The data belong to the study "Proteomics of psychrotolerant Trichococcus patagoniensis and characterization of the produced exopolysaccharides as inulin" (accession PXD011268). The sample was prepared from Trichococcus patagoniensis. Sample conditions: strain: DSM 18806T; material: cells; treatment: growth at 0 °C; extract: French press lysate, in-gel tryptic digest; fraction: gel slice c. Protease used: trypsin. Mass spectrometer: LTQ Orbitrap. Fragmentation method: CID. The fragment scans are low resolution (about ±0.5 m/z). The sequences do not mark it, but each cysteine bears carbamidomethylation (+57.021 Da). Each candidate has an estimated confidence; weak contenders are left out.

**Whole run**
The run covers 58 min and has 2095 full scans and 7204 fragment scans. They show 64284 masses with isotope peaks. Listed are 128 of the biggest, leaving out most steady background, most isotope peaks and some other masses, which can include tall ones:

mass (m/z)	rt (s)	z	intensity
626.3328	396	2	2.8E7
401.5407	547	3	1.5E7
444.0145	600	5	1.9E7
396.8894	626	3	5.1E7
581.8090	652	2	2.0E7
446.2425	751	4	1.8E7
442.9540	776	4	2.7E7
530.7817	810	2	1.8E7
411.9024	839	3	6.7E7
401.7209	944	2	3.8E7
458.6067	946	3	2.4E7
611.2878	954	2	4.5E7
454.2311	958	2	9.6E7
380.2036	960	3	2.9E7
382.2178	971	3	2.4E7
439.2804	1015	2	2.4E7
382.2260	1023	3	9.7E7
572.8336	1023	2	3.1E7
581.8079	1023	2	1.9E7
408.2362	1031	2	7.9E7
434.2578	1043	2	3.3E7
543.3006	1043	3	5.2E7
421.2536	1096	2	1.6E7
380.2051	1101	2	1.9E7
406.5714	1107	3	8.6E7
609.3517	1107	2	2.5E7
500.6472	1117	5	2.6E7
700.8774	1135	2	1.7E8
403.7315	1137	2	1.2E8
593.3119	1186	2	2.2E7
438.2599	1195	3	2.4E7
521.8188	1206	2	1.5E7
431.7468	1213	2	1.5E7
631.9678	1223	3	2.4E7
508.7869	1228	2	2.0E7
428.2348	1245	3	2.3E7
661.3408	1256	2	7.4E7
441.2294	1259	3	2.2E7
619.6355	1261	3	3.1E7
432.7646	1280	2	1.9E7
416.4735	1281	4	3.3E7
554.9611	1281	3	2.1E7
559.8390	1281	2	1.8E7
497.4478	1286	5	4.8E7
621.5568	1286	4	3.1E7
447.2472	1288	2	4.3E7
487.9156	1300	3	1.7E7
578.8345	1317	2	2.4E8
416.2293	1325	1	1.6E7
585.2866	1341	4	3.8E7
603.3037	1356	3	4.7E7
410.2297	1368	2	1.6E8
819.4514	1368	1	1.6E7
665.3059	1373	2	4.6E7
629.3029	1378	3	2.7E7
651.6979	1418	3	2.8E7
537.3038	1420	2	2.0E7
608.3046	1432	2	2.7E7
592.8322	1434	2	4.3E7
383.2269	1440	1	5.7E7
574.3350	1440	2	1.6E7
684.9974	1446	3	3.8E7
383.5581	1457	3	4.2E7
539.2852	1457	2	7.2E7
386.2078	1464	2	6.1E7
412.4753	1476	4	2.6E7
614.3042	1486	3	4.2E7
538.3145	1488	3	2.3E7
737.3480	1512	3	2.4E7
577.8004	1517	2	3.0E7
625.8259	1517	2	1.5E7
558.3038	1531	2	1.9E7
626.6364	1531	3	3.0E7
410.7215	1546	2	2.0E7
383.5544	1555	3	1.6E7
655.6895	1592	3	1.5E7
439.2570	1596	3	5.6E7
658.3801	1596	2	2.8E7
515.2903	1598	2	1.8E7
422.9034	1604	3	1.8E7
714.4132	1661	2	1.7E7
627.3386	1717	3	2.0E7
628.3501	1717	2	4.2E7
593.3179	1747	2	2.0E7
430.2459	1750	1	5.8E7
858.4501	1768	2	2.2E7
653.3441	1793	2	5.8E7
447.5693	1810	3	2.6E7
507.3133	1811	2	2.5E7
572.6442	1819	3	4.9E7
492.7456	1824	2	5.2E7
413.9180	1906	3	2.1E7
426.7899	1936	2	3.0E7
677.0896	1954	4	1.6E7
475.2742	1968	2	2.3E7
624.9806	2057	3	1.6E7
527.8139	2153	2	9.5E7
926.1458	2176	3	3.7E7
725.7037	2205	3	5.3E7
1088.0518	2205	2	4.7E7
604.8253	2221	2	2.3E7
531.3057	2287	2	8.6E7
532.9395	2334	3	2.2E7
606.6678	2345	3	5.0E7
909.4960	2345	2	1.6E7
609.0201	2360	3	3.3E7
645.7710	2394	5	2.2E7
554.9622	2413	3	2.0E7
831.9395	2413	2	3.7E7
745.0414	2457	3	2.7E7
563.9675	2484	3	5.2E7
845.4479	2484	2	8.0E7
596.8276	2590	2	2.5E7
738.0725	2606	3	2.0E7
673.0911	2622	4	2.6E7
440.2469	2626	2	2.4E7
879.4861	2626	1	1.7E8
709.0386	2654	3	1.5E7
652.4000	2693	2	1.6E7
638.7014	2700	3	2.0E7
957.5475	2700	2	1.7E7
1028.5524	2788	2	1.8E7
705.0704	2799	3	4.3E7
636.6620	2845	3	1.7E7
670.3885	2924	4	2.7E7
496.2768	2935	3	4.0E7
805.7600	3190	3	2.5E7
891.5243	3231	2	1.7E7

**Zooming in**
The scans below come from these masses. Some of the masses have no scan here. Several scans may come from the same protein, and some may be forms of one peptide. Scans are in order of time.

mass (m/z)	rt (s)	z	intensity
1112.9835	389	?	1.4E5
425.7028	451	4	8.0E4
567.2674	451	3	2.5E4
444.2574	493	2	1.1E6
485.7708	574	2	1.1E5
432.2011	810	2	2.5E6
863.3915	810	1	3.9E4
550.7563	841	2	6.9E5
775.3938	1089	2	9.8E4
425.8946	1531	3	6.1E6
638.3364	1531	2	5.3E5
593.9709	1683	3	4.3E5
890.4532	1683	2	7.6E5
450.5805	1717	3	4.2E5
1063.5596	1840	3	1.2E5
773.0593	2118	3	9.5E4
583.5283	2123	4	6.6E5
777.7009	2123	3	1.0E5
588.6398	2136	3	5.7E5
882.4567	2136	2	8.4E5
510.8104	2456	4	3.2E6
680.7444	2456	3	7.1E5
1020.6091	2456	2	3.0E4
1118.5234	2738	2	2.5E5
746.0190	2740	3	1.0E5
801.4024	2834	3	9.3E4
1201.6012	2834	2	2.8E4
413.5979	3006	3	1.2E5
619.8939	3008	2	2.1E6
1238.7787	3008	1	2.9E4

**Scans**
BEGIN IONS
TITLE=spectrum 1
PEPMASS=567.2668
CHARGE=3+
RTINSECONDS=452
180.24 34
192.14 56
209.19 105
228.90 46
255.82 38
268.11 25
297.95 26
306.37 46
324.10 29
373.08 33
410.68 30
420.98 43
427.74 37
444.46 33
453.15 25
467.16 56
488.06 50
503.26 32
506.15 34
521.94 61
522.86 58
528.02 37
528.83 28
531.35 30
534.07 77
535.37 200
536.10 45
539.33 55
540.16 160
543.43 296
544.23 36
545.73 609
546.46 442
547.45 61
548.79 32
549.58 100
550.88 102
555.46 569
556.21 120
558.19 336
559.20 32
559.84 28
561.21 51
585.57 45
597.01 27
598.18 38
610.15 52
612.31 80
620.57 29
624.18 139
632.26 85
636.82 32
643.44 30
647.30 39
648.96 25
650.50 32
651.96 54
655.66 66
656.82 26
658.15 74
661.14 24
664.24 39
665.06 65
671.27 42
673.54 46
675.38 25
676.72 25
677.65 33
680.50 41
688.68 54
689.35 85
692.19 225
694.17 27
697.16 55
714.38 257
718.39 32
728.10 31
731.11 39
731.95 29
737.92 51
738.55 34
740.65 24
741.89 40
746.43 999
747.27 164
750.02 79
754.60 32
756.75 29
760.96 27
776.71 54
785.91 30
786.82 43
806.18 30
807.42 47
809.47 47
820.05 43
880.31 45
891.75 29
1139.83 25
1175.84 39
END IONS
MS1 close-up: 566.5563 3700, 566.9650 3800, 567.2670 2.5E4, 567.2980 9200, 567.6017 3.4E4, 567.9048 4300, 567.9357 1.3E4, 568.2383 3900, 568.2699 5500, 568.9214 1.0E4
Match: AHDENNQAKM[Oxidation]GDVVR
ID confidence: 99%
Protein: Small ribosomal subunit protein uS17 (rpsQ, A0A2T5IP95)
Peak labels:
* 209.19 = b2
* 324.10 = b3
* 453.15 = b4
* 545.73 = y5
* 624.18 = y11++
* 692.19 = y6
* 746.43 = y13++
* 809.47 = b7

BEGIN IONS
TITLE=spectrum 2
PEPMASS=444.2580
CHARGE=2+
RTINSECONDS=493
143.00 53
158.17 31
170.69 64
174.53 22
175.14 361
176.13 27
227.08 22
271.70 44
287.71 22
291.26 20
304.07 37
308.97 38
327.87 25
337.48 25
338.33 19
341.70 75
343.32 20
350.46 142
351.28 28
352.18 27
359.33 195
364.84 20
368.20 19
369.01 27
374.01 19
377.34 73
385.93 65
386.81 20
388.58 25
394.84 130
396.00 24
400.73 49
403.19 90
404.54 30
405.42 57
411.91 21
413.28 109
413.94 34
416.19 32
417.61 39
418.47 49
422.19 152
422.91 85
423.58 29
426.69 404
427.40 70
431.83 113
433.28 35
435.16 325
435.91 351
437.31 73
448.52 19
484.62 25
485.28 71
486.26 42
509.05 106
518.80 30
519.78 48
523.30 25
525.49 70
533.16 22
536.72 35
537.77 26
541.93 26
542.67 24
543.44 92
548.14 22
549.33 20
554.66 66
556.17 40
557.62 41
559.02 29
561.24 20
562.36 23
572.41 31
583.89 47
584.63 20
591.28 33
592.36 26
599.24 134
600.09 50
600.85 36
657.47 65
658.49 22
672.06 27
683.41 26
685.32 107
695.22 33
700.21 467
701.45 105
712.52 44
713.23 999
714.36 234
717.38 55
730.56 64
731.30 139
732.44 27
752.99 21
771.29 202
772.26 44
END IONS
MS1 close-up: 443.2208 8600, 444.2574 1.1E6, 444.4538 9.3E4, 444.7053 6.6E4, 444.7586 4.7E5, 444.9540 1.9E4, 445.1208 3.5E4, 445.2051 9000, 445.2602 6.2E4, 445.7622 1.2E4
Match: unassigned

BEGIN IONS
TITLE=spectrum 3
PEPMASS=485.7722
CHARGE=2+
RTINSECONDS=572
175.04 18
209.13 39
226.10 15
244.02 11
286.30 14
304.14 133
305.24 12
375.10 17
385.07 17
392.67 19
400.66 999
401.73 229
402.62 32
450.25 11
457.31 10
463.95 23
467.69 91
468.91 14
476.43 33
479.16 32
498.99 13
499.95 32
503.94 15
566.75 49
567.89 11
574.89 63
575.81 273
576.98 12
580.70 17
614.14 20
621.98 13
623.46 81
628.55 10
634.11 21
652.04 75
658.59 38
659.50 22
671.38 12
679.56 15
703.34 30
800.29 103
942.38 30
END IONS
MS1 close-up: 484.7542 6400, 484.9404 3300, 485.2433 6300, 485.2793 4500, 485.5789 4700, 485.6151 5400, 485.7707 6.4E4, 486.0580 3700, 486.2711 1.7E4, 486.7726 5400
Match: GIPKAEAER
ID confidence: 99%
Protein: Fe-S cluster assembly protein SufD (C8U37_1127, A0A2T5IIV9)
Peak labels:
* 175.04 = y1
* 304.14 = y2
* 375.10 = y3
* 400.66 = y7++
* 703.34 = y6
* 800.29 = y7

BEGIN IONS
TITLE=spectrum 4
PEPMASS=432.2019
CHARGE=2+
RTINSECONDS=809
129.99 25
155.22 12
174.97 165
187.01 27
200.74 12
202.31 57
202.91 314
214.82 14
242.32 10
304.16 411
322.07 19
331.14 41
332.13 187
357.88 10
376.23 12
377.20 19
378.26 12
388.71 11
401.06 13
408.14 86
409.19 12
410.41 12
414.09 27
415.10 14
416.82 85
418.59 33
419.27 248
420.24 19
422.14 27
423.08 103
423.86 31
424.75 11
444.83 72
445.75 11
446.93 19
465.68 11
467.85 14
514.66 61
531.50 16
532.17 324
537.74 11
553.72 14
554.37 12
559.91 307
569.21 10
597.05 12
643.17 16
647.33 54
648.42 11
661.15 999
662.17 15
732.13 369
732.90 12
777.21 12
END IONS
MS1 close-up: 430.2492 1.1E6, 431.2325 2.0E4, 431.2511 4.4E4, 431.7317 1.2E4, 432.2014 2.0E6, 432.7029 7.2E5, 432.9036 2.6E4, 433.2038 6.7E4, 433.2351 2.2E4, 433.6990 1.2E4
Match: MAEIDER
ID confidence: 99%
Protein: L-threonine dehydratase (ilvA, A0A2T5IKX1)
Peak labels:
* 174.97 = y1 or a2
* 202.91 = b2
* 304.16 = y2
* 331.14 = y5++
* 332.13 = b3
* 419.27 = y3
* 420.24 = y3 isotope
* 423.08 = precursor-H2O++
* 444.83 = b4
* 445.75 = b4 isotope
* 532.17 = y4
* 559.91 = b5
* 661.15 = y5
* 662.17 = y5 isotope
* 732.13 = y6

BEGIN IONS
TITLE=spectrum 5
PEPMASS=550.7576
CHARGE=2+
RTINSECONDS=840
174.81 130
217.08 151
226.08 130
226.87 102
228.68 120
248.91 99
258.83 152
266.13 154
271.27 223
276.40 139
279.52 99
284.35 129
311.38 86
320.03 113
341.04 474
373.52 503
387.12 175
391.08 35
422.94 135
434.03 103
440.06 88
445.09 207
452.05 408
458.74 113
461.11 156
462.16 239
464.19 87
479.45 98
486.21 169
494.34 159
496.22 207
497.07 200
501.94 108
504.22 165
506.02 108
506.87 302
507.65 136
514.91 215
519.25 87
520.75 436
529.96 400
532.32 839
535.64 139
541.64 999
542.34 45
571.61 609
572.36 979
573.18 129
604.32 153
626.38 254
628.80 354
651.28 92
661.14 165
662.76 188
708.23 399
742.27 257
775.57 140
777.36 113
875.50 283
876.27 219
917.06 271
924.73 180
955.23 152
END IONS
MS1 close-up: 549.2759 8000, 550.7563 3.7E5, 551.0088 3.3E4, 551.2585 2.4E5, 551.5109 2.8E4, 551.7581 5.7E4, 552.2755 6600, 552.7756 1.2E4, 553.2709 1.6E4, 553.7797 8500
Match: no peptide assigned

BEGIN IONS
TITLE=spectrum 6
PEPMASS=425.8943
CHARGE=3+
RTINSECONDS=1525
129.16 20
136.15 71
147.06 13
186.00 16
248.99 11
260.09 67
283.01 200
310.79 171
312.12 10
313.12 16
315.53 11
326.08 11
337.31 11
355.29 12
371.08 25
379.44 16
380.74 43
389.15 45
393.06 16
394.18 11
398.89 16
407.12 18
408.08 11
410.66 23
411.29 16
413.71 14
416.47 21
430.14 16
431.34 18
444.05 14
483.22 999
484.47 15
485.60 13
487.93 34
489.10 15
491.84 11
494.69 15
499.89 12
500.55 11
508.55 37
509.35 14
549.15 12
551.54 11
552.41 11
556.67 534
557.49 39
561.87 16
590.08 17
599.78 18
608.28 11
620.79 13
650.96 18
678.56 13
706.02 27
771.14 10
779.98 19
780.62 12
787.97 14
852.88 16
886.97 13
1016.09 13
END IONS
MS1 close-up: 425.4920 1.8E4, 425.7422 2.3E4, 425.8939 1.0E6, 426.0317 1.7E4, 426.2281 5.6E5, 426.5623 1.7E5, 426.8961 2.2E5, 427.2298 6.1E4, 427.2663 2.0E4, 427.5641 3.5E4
Match: YFGKEYVEIK
ID confidence: 99%
Protein: L-threonine dehydratase (ilvA, A0A2T5IKX1)
Peak labels:
* 260.09 = y2
* 283.01 = a2
* 310.79 = b2
* 389.15 = y3
* 483.22 = y8++
* 487.93 = y4
* 489.10 = y4 isotope
* 508.55 = b8++
* 556.67 = y9++

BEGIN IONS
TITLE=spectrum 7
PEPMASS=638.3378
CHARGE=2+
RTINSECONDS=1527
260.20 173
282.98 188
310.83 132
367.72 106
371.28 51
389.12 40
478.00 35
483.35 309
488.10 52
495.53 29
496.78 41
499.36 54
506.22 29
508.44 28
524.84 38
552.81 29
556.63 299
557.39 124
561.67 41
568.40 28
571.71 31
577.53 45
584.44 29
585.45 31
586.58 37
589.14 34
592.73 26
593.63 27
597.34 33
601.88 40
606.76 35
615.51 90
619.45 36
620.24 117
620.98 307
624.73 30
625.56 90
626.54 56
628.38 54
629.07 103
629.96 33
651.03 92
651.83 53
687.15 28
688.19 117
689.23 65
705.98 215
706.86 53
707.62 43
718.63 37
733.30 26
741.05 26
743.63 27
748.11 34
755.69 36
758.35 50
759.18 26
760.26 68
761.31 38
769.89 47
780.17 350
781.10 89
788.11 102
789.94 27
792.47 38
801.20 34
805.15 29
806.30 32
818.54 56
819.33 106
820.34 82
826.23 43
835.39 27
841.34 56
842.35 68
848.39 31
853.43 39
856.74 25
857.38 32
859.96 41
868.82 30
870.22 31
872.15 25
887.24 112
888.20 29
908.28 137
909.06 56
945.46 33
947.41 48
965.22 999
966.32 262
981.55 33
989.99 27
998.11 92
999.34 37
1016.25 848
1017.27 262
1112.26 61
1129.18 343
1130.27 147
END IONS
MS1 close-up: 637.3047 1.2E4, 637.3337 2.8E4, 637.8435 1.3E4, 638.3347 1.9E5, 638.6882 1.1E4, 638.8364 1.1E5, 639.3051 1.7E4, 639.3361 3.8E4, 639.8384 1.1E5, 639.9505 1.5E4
Same neutral mass as scan 6, at another charge and at about the same time. Shared peaks include scan 6's b2, y2, y3, y4, y8++ and y9++.
Match: YFGKEYVEIK
ID confidence: 99%
Protein: L-threonine dehydratase (ilvA, A0A2T5IKX1)
Peak labels:
* 260.20 = y2
* 282.98 = a2
* 310.83 = b2
* 367.72 = b3
* 389.12 = y3
* 478.00 = b4-H2O
* 483.35 = y8++
* 488.10 = y4
* 556.63 = y9++
* 629.07 = precursor-H2O++
* 651.03 = y5
* 780.17 = y6
* 781.10 = y6 isotope
* 788.11 = b6
* 870.22 = b7-NH3
* 887.24 = b7
* 888.20 = b7 isotope
* 908.28 = y7
* 965.22 = y8
* 966.32 = y8 isotope
* 998.11 = b8-H2O
* 1016.25 = b8
* 1017.27 = b8 isotope
* 1129.18 = b9
* 1130.27 = b9 isotope

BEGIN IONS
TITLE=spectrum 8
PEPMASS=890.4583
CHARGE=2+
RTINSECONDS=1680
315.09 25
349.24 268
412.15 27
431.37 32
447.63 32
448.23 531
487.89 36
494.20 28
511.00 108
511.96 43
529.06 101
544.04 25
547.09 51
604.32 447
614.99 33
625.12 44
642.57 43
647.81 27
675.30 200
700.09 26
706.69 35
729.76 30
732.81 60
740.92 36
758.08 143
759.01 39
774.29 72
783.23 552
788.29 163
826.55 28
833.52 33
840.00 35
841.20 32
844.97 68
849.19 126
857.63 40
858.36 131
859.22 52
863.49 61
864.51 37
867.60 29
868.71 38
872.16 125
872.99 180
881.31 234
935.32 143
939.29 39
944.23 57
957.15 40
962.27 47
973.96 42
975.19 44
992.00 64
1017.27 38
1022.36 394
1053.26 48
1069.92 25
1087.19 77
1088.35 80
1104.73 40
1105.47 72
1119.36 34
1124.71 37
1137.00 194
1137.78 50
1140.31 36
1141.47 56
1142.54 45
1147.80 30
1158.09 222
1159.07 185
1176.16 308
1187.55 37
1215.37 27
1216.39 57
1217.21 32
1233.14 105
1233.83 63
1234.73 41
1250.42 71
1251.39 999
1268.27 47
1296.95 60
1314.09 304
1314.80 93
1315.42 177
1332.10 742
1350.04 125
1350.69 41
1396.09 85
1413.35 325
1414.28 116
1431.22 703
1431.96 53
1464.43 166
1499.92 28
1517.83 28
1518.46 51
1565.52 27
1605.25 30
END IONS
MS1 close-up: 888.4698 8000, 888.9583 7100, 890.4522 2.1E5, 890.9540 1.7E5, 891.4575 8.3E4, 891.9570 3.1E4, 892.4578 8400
Match: TLTNVNDSM[Oxidation]LAGVVSSR
ID confidence: 99%
Protein: L-cystine uptake protein TcyP (C8U37_104119, A0A2T5INS3)
Peak labels:
* 349.24 = y3
* 412.15 = b4-H2O
* 448.23 = y4
* 511.00 = b5-H2O
* 529.06 = b5
* 547.09 = y5
* 604.32 = y6
* 625.12 = b6-H2O
* 675.30 = y7
* 758.08 = b7
* 759.01 = b7 isotope
* 783.23 = y15++
* 788.29 = y8
* 881.31 = precursor-H2O++
* 935.32 = y9
* 975.19 = b9-NH3
* 1022.36 = y10
* 1088.35 = b10-NH3
* 1105.47 = b10
* 1119.36 = y11-H2O
* 1176.16 = b11
* 1215.37 = b12-H2O
* 1216.39 = b12-NH3
* 1217.21 = b12-NH3 isotope
* 1251.39 = y12
* 1315.42 = b13-NH3
* 1464.43 = y14
* 1518.46 = b15
* 1565.52 = y15

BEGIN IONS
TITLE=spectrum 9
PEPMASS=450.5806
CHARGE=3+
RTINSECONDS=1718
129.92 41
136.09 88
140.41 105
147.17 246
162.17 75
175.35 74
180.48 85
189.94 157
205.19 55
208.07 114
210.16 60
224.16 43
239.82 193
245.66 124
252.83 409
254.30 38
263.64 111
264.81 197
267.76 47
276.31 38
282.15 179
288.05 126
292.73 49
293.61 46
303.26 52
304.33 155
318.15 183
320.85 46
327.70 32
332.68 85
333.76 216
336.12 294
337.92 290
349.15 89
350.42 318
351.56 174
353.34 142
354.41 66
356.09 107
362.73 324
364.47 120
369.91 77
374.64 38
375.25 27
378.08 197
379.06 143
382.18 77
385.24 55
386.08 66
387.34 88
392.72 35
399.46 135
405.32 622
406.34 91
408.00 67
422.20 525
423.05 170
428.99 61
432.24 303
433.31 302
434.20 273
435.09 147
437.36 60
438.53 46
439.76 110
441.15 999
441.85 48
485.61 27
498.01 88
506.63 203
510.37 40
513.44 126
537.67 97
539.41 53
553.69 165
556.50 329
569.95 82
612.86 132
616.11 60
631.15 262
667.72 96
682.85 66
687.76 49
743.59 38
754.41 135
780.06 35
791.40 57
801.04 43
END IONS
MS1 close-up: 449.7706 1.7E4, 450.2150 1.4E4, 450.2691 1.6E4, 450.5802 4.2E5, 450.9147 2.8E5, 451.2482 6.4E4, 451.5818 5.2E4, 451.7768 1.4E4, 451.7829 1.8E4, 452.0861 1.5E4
Match: ALPRTGSKGDGYK
ID confidence: 35%
Other possibilities: other 65%
Protein: Uncharacterized protein (C8U37_106114, A0A2T5IMD5), if the peptide is right
Peak labels:
* 136.09 = immonium Y
* 147.17 = y1
* 282.15 = b3
* 349.15 = y3-H2O
* 378.08 = y7++
* 754.41 = y7

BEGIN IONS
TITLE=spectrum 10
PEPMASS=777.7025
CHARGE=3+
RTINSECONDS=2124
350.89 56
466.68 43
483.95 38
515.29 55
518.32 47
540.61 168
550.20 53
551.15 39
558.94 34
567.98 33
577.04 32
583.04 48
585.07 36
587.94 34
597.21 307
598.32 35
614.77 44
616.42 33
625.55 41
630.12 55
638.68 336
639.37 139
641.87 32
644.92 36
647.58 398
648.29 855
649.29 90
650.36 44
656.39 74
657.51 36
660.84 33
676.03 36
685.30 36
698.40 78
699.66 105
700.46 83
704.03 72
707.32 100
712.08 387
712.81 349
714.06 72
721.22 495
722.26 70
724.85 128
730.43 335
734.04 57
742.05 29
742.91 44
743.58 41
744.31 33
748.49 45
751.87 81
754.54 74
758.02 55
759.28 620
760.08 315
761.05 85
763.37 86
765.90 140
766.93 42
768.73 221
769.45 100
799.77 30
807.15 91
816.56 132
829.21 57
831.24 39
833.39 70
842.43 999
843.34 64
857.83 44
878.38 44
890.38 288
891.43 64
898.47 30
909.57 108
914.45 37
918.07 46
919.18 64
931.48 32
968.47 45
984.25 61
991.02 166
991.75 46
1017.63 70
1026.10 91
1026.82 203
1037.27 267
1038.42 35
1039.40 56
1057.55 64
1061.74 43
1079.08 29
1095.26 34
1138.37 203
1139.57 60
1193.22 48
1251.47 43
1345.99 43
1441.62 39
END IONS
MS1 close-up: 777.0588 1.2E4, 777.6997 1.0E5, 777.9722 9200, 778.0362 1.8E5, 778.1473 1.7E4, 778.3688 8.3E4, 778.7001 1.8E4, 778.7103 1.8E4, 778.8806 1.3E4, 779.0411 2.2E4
Match: AAHAYADEHNLTFIEPFNDR
ID confidence: 99%
Protein: L-threonine dehydratase (ilvA, A0A2T5IKX1)
Peak labels:
* 540.61 = b10++
* 585.07 = b6
* 597.21 = b11++
* 638.68 = b12-H2O++
* 647.58 = b12++
* 648.29 = y5
* 649.29 = y5 isotope
* 721.22 = b13++
* 730.43 = y18+++
* 751.87 = y12++
* 759.28 = y6-H2O
* 760.08 = y6-H2O isotope
* 768.73 = b14-H2O++
* 816.56 = y13++
* 829.21 = b8
* 842.43 = b15++
* 890.38 = y7
* 891.43 = y7 isotope
* 909.57 = y15++
* 991.02 = y16++
* 1026.82 = y17++
* 1037.27 = y8
* 1038.42 = y8 isotope
* 1079.08 = b19++
* 1138.37 = y9
* 1251.47 = y10
* 1441.62 = b13

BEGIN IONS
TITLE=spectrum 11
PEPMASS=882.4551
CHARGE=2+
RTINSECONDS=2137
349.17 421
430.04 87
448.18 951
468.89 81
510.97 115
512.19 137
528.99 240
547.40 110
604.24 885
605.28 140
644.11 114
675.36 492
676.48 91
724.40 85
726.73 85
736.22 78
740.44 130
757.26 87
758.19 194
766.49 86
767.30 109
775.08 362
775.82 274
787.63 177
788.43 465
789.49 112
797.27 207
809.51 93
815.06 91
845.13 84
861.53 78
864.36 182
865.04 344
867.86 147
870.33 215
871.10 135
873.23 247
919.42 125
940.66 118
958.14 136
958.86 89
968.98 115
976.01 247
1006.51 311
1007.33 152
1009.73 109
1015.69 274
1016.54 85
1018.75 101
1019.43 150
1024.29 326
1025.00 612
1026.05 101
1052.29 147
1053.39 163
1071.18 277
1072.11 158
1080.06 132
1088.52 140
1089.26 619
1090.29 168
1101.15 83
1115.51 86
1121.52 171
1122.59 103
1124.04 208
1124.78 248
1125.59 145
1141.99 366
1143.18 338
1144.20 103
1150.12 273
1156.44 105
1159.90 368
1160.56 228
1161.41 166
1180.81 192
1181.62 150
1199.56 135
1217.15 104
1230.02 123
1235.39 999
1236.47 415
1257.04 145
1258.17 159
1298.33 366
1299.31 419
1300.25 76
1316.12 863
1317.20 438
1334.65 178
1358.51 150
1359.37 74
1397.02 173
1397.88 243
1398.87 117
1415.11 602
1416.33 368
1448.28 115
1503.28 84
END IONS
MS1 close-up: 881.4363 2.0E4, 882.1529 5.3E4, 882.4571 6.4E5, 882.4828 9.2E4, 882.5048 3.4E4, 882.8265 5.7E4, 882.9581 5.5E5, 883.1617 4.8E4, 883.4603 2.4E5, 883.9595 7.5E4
Relative to scan 8, this peptide measures about 16.01 Da lighter. Shared peaks include scan 8's b7, y3, y4, y5, y6, y7 and y8. Moved by the same mass: that scan's b11 to 1160.56, y9 to 919.42, y10 to 1006.51, y12 to 1235.39.
Match: TLTNVNDSMLAGVVSSR
ID confidence: 99%
Protein: L-cystine uptake protein TcyP (C8U37_104119, A0A2T5INS3)
Peak labels:
* 349.17 = y3
* 430.04 = b4
* 448.18 = y4
* 512.19 = b5-NH3
* 547.40 = y5
* 604.24 = y6
* 605.28 = y6 isotope
* 675.36 = y7
* 676.48 = y7 isotope
* 758.19 = b7
* 788.43 = y8
* 789.49 = y8 isotope
* 919.42 = y9
* 1006.51 = y10
* 1007.33 = y10 isotope
* 1121.52 = y11
* 1122.59 = y11 isotope
* 1160.56 = b11
* 1161.41 = b11 isotope
* 1199.56 = b12-H2O
* 1235.39 = y12
* 1236.47 = y12 isotope
* 1334.65 = y13

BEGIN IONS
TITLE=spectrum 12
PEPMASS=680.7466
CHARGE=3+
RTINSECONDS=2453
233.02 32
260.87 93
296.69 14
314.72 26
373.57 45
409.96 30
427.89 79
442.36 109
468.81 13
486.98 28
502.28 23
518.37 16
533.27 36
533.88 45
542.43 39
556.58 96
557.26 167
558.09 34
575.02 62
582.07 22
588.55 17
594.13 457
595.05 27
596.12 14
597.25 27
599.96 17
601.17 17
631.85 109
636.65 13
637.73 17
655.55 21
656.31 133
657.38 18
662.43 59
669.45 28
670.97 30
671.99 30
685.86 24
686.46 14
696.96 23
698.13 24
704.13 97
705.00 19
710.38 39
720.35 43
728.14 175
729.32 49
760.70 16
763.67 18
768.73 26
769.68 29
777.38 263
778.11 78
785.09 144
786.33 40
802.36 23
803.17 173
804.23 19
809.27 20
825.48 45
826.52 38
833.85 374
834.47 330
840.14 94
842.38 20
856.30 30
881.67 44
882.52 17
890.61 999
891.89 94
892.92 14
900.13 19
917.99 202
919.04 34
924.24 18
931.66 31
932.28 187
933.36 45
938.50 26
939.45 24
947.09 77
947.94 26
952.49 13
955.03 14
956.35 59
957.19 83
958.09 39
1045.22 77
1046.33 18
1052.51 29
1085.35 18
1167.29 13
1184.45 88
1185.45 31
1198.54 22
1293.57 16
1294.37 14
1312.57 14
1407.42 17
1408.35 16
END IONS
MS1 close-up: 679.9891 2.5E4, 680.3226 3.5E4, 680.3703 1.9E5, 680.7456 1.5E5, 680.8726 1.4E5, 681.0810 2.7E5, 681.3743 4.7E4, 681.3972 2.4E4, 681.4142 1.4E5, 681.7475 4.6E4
Match: FLIINKIDQVKPEELLK
ID confidence: 99%
Protein: GTPase Era (era, A0A2T5IKB9)
Peak labels:
* 233.02 = a2
* 260.87 = b2
* 486.98 = b4
* 502.28 = y4
* 556.58 = b14+++ or y14+++
* 594.13 = y15+++ or b15+++
* 631.85 = y16+++ or b16+++
* 656.31 = y11++
* 720.35 = y12++
* 728.14 = y6
* 769.68 = b13++
* 777.38 = y13++
* 833.85 = y14++
* 834.47 = b14++
* 842.38 = b7
* 856.30 = y7
* 890.61 = y15++ or b15++
* 957.19 = b8
* 958.09 = b8 isotope
* 1184.45 = b10
* 1185.45 = b10 isotope
* 1198.54 = y10

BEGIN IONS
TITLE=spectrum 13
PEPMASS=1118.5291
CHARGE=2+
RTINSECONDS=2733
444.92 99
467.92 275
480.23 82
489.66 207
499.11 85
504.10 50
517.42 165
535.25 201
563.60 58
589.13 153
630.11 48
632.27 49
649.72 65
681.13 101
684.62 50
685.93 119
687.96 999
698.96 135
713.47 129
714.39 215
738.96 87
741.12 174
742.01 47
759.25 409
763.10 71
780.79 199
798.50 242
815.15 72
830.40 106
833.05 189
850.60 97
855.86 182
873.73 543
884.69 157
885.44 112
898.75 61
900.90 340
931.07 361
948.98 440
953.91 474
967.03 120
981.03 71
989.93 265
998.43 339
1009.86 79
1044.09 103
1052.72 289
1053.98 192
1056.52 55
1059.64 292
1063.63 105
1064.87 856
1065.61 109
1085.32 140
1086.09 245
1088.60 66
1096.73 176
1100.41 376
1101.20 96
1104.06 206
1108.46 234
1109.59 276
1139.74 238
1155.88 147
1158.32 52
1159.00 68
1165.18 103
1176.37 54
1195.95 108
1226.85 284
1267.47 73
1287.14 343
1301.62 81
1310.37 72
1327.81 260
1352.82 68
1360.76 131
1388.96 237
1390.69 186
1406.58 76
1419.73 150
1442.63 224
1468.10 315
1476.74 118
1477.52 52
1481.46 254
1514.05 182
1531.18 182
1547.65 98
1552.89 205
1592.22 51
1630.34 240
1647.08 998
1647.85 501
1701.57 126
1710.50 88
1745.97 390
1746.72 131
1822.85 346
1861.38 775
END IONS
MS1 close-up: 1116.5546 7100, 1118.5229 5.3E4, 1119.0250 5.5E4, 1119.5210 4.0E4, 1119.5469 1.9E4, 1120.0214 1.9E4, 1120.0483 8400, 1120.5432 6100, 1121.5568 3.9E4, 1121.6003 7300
Match: NIGEFDSSVLNDDAAVVDGDAI
ID confidence: 99%
Protein: L-cystine uptake protein TcyP (C8U37_104119, A0A2T5INS3)
Peak labels:
* 589.13 = y6
* 687.96 = y7
* 741.12 = y8-H2O
* 742.01 = y8-H2O isotope
* 759.25 = y8
* 763.10 = b7
* 833.05 = b8-NH3
* 931.07 = b9-H2O
* 948.98 = b9
* 1044.09 = b10-H2O
* 1158.32 = b11-H2O
* 1176.37 = b11
* 1287.14 = y13
* 1630.34 = b16-NH3
* 1861.38 = b18

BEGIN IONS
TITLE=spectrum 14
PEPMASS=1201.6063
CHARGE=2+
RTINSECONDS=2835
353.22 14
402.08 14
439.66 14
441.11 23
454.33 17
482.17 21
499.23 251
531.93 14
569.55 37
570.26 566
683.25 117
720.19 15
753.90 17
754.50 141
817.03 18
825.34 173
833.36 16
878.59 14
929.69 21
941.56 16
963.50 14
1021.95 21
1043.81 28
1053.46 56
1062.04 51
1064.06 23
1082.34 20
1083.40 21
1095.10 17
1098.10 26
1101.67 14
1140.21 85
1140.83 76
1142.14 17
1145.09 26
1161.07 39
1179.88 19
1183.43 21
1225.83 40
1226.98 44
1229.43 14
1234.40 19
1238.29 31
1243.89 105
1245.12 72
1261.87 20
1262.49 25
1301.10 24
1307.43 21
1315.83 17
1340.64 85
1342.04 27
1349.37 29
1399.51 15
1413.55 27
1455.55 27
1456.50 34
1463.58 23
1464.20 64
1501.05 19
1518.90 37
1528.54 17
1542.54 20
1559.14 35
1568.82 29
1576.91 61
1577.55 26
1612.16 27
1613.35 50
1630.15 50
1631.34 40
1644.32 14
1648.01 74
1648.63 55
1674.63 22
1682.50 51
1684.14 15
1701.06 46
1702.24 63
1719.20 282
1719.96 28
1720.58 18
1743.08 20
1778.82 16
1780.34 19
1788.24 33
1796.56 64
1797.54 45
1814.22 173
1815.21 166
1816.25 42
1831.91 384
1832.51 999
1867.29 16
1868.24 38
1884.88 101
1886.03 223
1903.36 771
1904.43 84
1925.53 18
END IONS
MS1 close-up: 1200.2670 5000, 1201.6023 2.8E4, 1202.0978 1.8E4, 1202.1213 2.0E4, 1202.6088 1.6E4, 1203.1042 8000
Match: EFAEENNLDTVSDLAALAPNLR
ID confidence: 99%
Protein: Osmoprotectant transport system substrate-binding protein (C8U37_106127, A0A2T5IMF5)
Peak labels:
* 402.08 = y3
* 482.17 = y4-NH3
* 499.23 = y4
* 570.26 = y5
* 683.25 = y6
* 754.50 = y7
* 825.34 = y8
* 1053.46 = y10
* 1140.21 = y11
* 1262.49 = b11
* 1340.64 = y13
* 1349.37 = b12
* 1455.55 = y14
* 1568.82 = y15
* 1577.55 = b14
* 1648.63 = b15
* 1832.51 = b17

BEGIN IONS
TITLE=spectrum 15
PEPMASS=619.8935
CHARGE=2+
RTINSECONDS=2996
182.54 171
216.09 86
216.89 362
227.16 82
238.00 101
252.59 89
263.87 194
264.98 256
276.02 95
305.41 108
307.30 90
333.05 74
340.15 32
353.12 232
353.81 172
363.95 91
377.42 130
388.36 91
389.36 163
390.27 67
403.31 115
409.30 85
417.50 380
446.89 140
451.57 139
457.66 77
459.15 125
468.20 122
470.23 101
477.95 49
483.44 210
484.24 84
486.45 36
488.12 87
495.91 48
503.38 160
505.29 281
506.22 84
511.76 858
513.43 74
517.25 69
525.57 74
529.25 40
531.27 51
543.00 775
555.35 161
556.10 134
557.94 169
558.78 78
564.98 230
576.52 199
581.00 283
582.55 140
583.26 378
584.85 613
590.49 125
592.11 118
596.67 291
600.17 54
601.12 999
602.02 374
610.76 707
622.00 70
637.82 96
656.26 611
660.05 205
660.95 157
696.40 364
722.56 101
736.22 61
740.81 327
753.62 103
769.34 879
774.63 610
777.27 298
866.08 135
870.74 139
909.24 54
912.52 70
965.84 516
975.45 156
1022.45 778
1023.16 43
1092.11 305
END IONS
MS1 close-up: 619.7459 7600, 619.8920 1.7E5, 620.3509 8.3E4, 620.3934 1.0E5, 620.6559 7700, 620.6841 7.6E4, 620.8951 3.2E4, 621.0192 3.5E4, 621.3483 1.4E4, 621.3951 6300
Match: SEGPVLIGILLK
ID confidence: 99%
Protein: L-threonine dehydratase (ilvA, A0A2T5IKX1)
Peak labels:
* 216.89 = b2
* 353.12 = b4-H2O
* 468.20 = y4-H2O
* 470.23 = b5
* 483.44 = y9++
* 511.76 = y10++
* 543.00 = y5
* 583.26 = b6
* 610.76 = precursor-H2O++
* 656.26 = y6
* 696.40 = b7
* 736.22 = b8-NH3
* 769.34 = y7
* 965.84 = y9
* 1022.45 = y10

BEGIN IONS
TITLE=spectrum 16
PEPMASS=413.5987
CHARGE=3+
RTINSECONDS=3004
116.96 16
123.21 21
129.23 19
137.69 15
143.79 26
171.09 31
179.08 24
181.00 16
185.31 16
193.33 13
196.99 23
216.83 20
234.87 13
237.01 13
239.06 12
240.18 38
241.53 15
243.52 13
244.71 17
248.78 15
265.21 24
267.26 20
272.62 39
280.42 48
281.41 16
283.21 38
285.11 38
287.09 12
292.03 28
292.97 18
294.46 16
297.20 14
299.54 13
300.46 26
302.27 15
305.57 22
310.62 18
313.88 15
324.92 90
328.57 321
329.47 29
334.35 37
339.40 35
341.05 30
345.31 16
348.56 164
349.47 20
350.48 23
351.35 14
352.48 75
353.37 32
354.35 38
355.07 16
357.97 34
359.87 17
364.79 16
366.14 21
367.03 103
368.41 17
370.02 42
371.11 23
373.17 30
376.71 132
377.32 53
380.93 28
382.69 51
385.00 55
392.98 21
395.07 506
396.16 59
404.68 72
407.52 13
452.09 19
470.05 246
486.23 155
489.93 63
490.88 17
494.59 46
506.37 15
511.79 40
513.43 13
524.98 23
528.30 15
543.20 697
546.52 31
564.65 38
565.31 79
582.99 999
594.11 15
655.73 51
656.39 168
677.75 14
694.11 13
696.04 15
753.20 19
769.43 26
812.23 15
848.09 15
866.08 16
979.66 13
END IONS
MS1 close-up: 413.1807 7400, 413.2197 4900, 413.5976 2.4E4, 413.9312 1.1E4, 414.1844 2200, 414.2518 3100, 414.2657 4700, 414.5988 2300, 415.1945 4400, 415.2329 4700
The same neutral mass as scan 15, at another charge and at about the same time. The peaks in common include scan 15's b5, b6, y5, y6, y7 and y10++.
Match: SEGPVLIGILLK
ID confidence: 99%
Protein: L-threonine dehydratase (ilvA, A0A2T5IKX1)
Peak labels:
* 292.03 = b6++
* 328.57 = y6++
* 348.56 = b7++
* 373.17 = y3
* 470.05 = b5
* 486.23 = y4
* 511.79 = y10++
* 543.20 = y5
* 582.99 = b6
* 656.39 = y6
* 769.43 = y7

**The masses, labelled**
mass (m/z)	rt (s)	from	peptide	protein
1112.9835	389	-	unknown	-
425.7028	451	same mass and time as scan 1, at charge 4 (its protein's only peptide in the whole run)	AHDENNQAKM[Oxidation]GDVVR	rpsQ (rests on one peptide)
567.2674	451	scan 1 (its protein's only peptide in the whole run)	AHDENNQAKM[Oxidation]GDVVR	rpsQ (rests on one peptide)
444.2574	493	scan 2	unknown	-
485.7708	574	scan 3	GIPKAEAER	Fe-S cluster assembly protein SufD (A0A2T5IIV9)
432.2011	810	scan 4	MAEIDER	ilvA
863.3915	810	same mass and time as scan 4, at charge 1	MAEIDER	ilvA
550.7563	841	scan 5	unknown	-
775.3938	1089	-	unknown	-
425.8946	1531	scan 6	YFGKEYVEIK	ilvA
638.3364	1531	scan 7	YFGKEYVEIK	ilvA
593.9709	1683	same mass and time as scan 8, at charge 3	TLTNVNDSM[Oxidation]LAGVVSSR	L-cystine uptake protein TcyP (A0A2T5INS3)
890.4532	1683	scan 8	TLTNVNDSM[Oxidation]LAGVVSSR	L-cystine uptake protein TcyP (A0A2T5INS3)
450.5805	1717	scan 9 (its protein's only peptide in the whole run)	ALPRTGSKGDGYK (only a guess)	Uncharacterized protein (A0A2T5IMD5), if the peptide is right (rests on one peptide)
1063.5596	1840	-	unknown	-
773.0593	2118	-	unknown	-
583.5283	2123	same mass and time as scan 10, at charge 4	AAHAYADEHNLTFIEPFNDR	ilvA
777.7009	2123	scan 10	AAHAYADEHNLTFIEPFNDR	ilvA
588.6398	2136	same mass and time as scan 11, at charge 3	TLTNVNDSMLAGVVSSR	L-cystine uptake protein TcyP (A0A2T5INS3)
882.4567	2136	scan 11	TLTNVNDSMLAGVVSSR	L-cystine uptake protein TcyP (A0A2T5INS3)
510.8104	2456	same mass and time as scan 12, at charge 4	FLIINKIDQVKPEELLK	era
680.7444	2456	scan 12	FLIINKIDQVKPEELLK	era
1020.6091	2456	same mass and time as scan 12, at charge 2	FLIINKIDQVKPEELLK	era
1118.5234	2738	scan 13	NIGEFDSSVLNDDAAVVDGDAI	L-cystine uptake protein TcyP (A0A2T5INS3)
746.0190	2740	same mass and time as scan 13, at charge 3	NIGEFDSSVLNDDAAVVDGDAI	L-cystine uptake protein TcyP (A0A2T5INS3)
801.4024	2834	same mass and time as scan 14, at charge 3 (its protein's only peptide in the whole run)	EFAEENNLDTVSDLAALAPNLR	Osmoprotectant transport system substrate-binding protein (A0A2T5IMF5) (rests on one peptide)
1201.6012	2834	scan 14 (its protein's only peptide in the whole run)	EFAEENNLDTVSDLAALAPNLR	Osmoprotectant transport system substrate-binding protein (A0A2T5IMF5) (rests on one peptide)
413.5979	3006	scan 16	SEGPVLIGILLK	ilvA
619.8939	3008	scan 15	SEGPVLIGILLK	ilvA
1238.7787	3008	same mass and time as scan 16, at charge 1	SEGPVLIGILLK	ilvA

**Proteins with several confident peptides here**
- Scans 4, 6, 7, 10, 15 and 16: 4 peptides of L-threonine dehydratase (ilvA, A0A2T5IKX1). These scans cover residues 116-125, 137-156, 322-328 and 376-387 of its 420 residues.
- Scans 8, 11 and 13: 2 peptides of L-cystine uptake protein TcyP (C8U37_104119, A0A2T5INS3). These scans cover residues 426-464 of its 464 residues.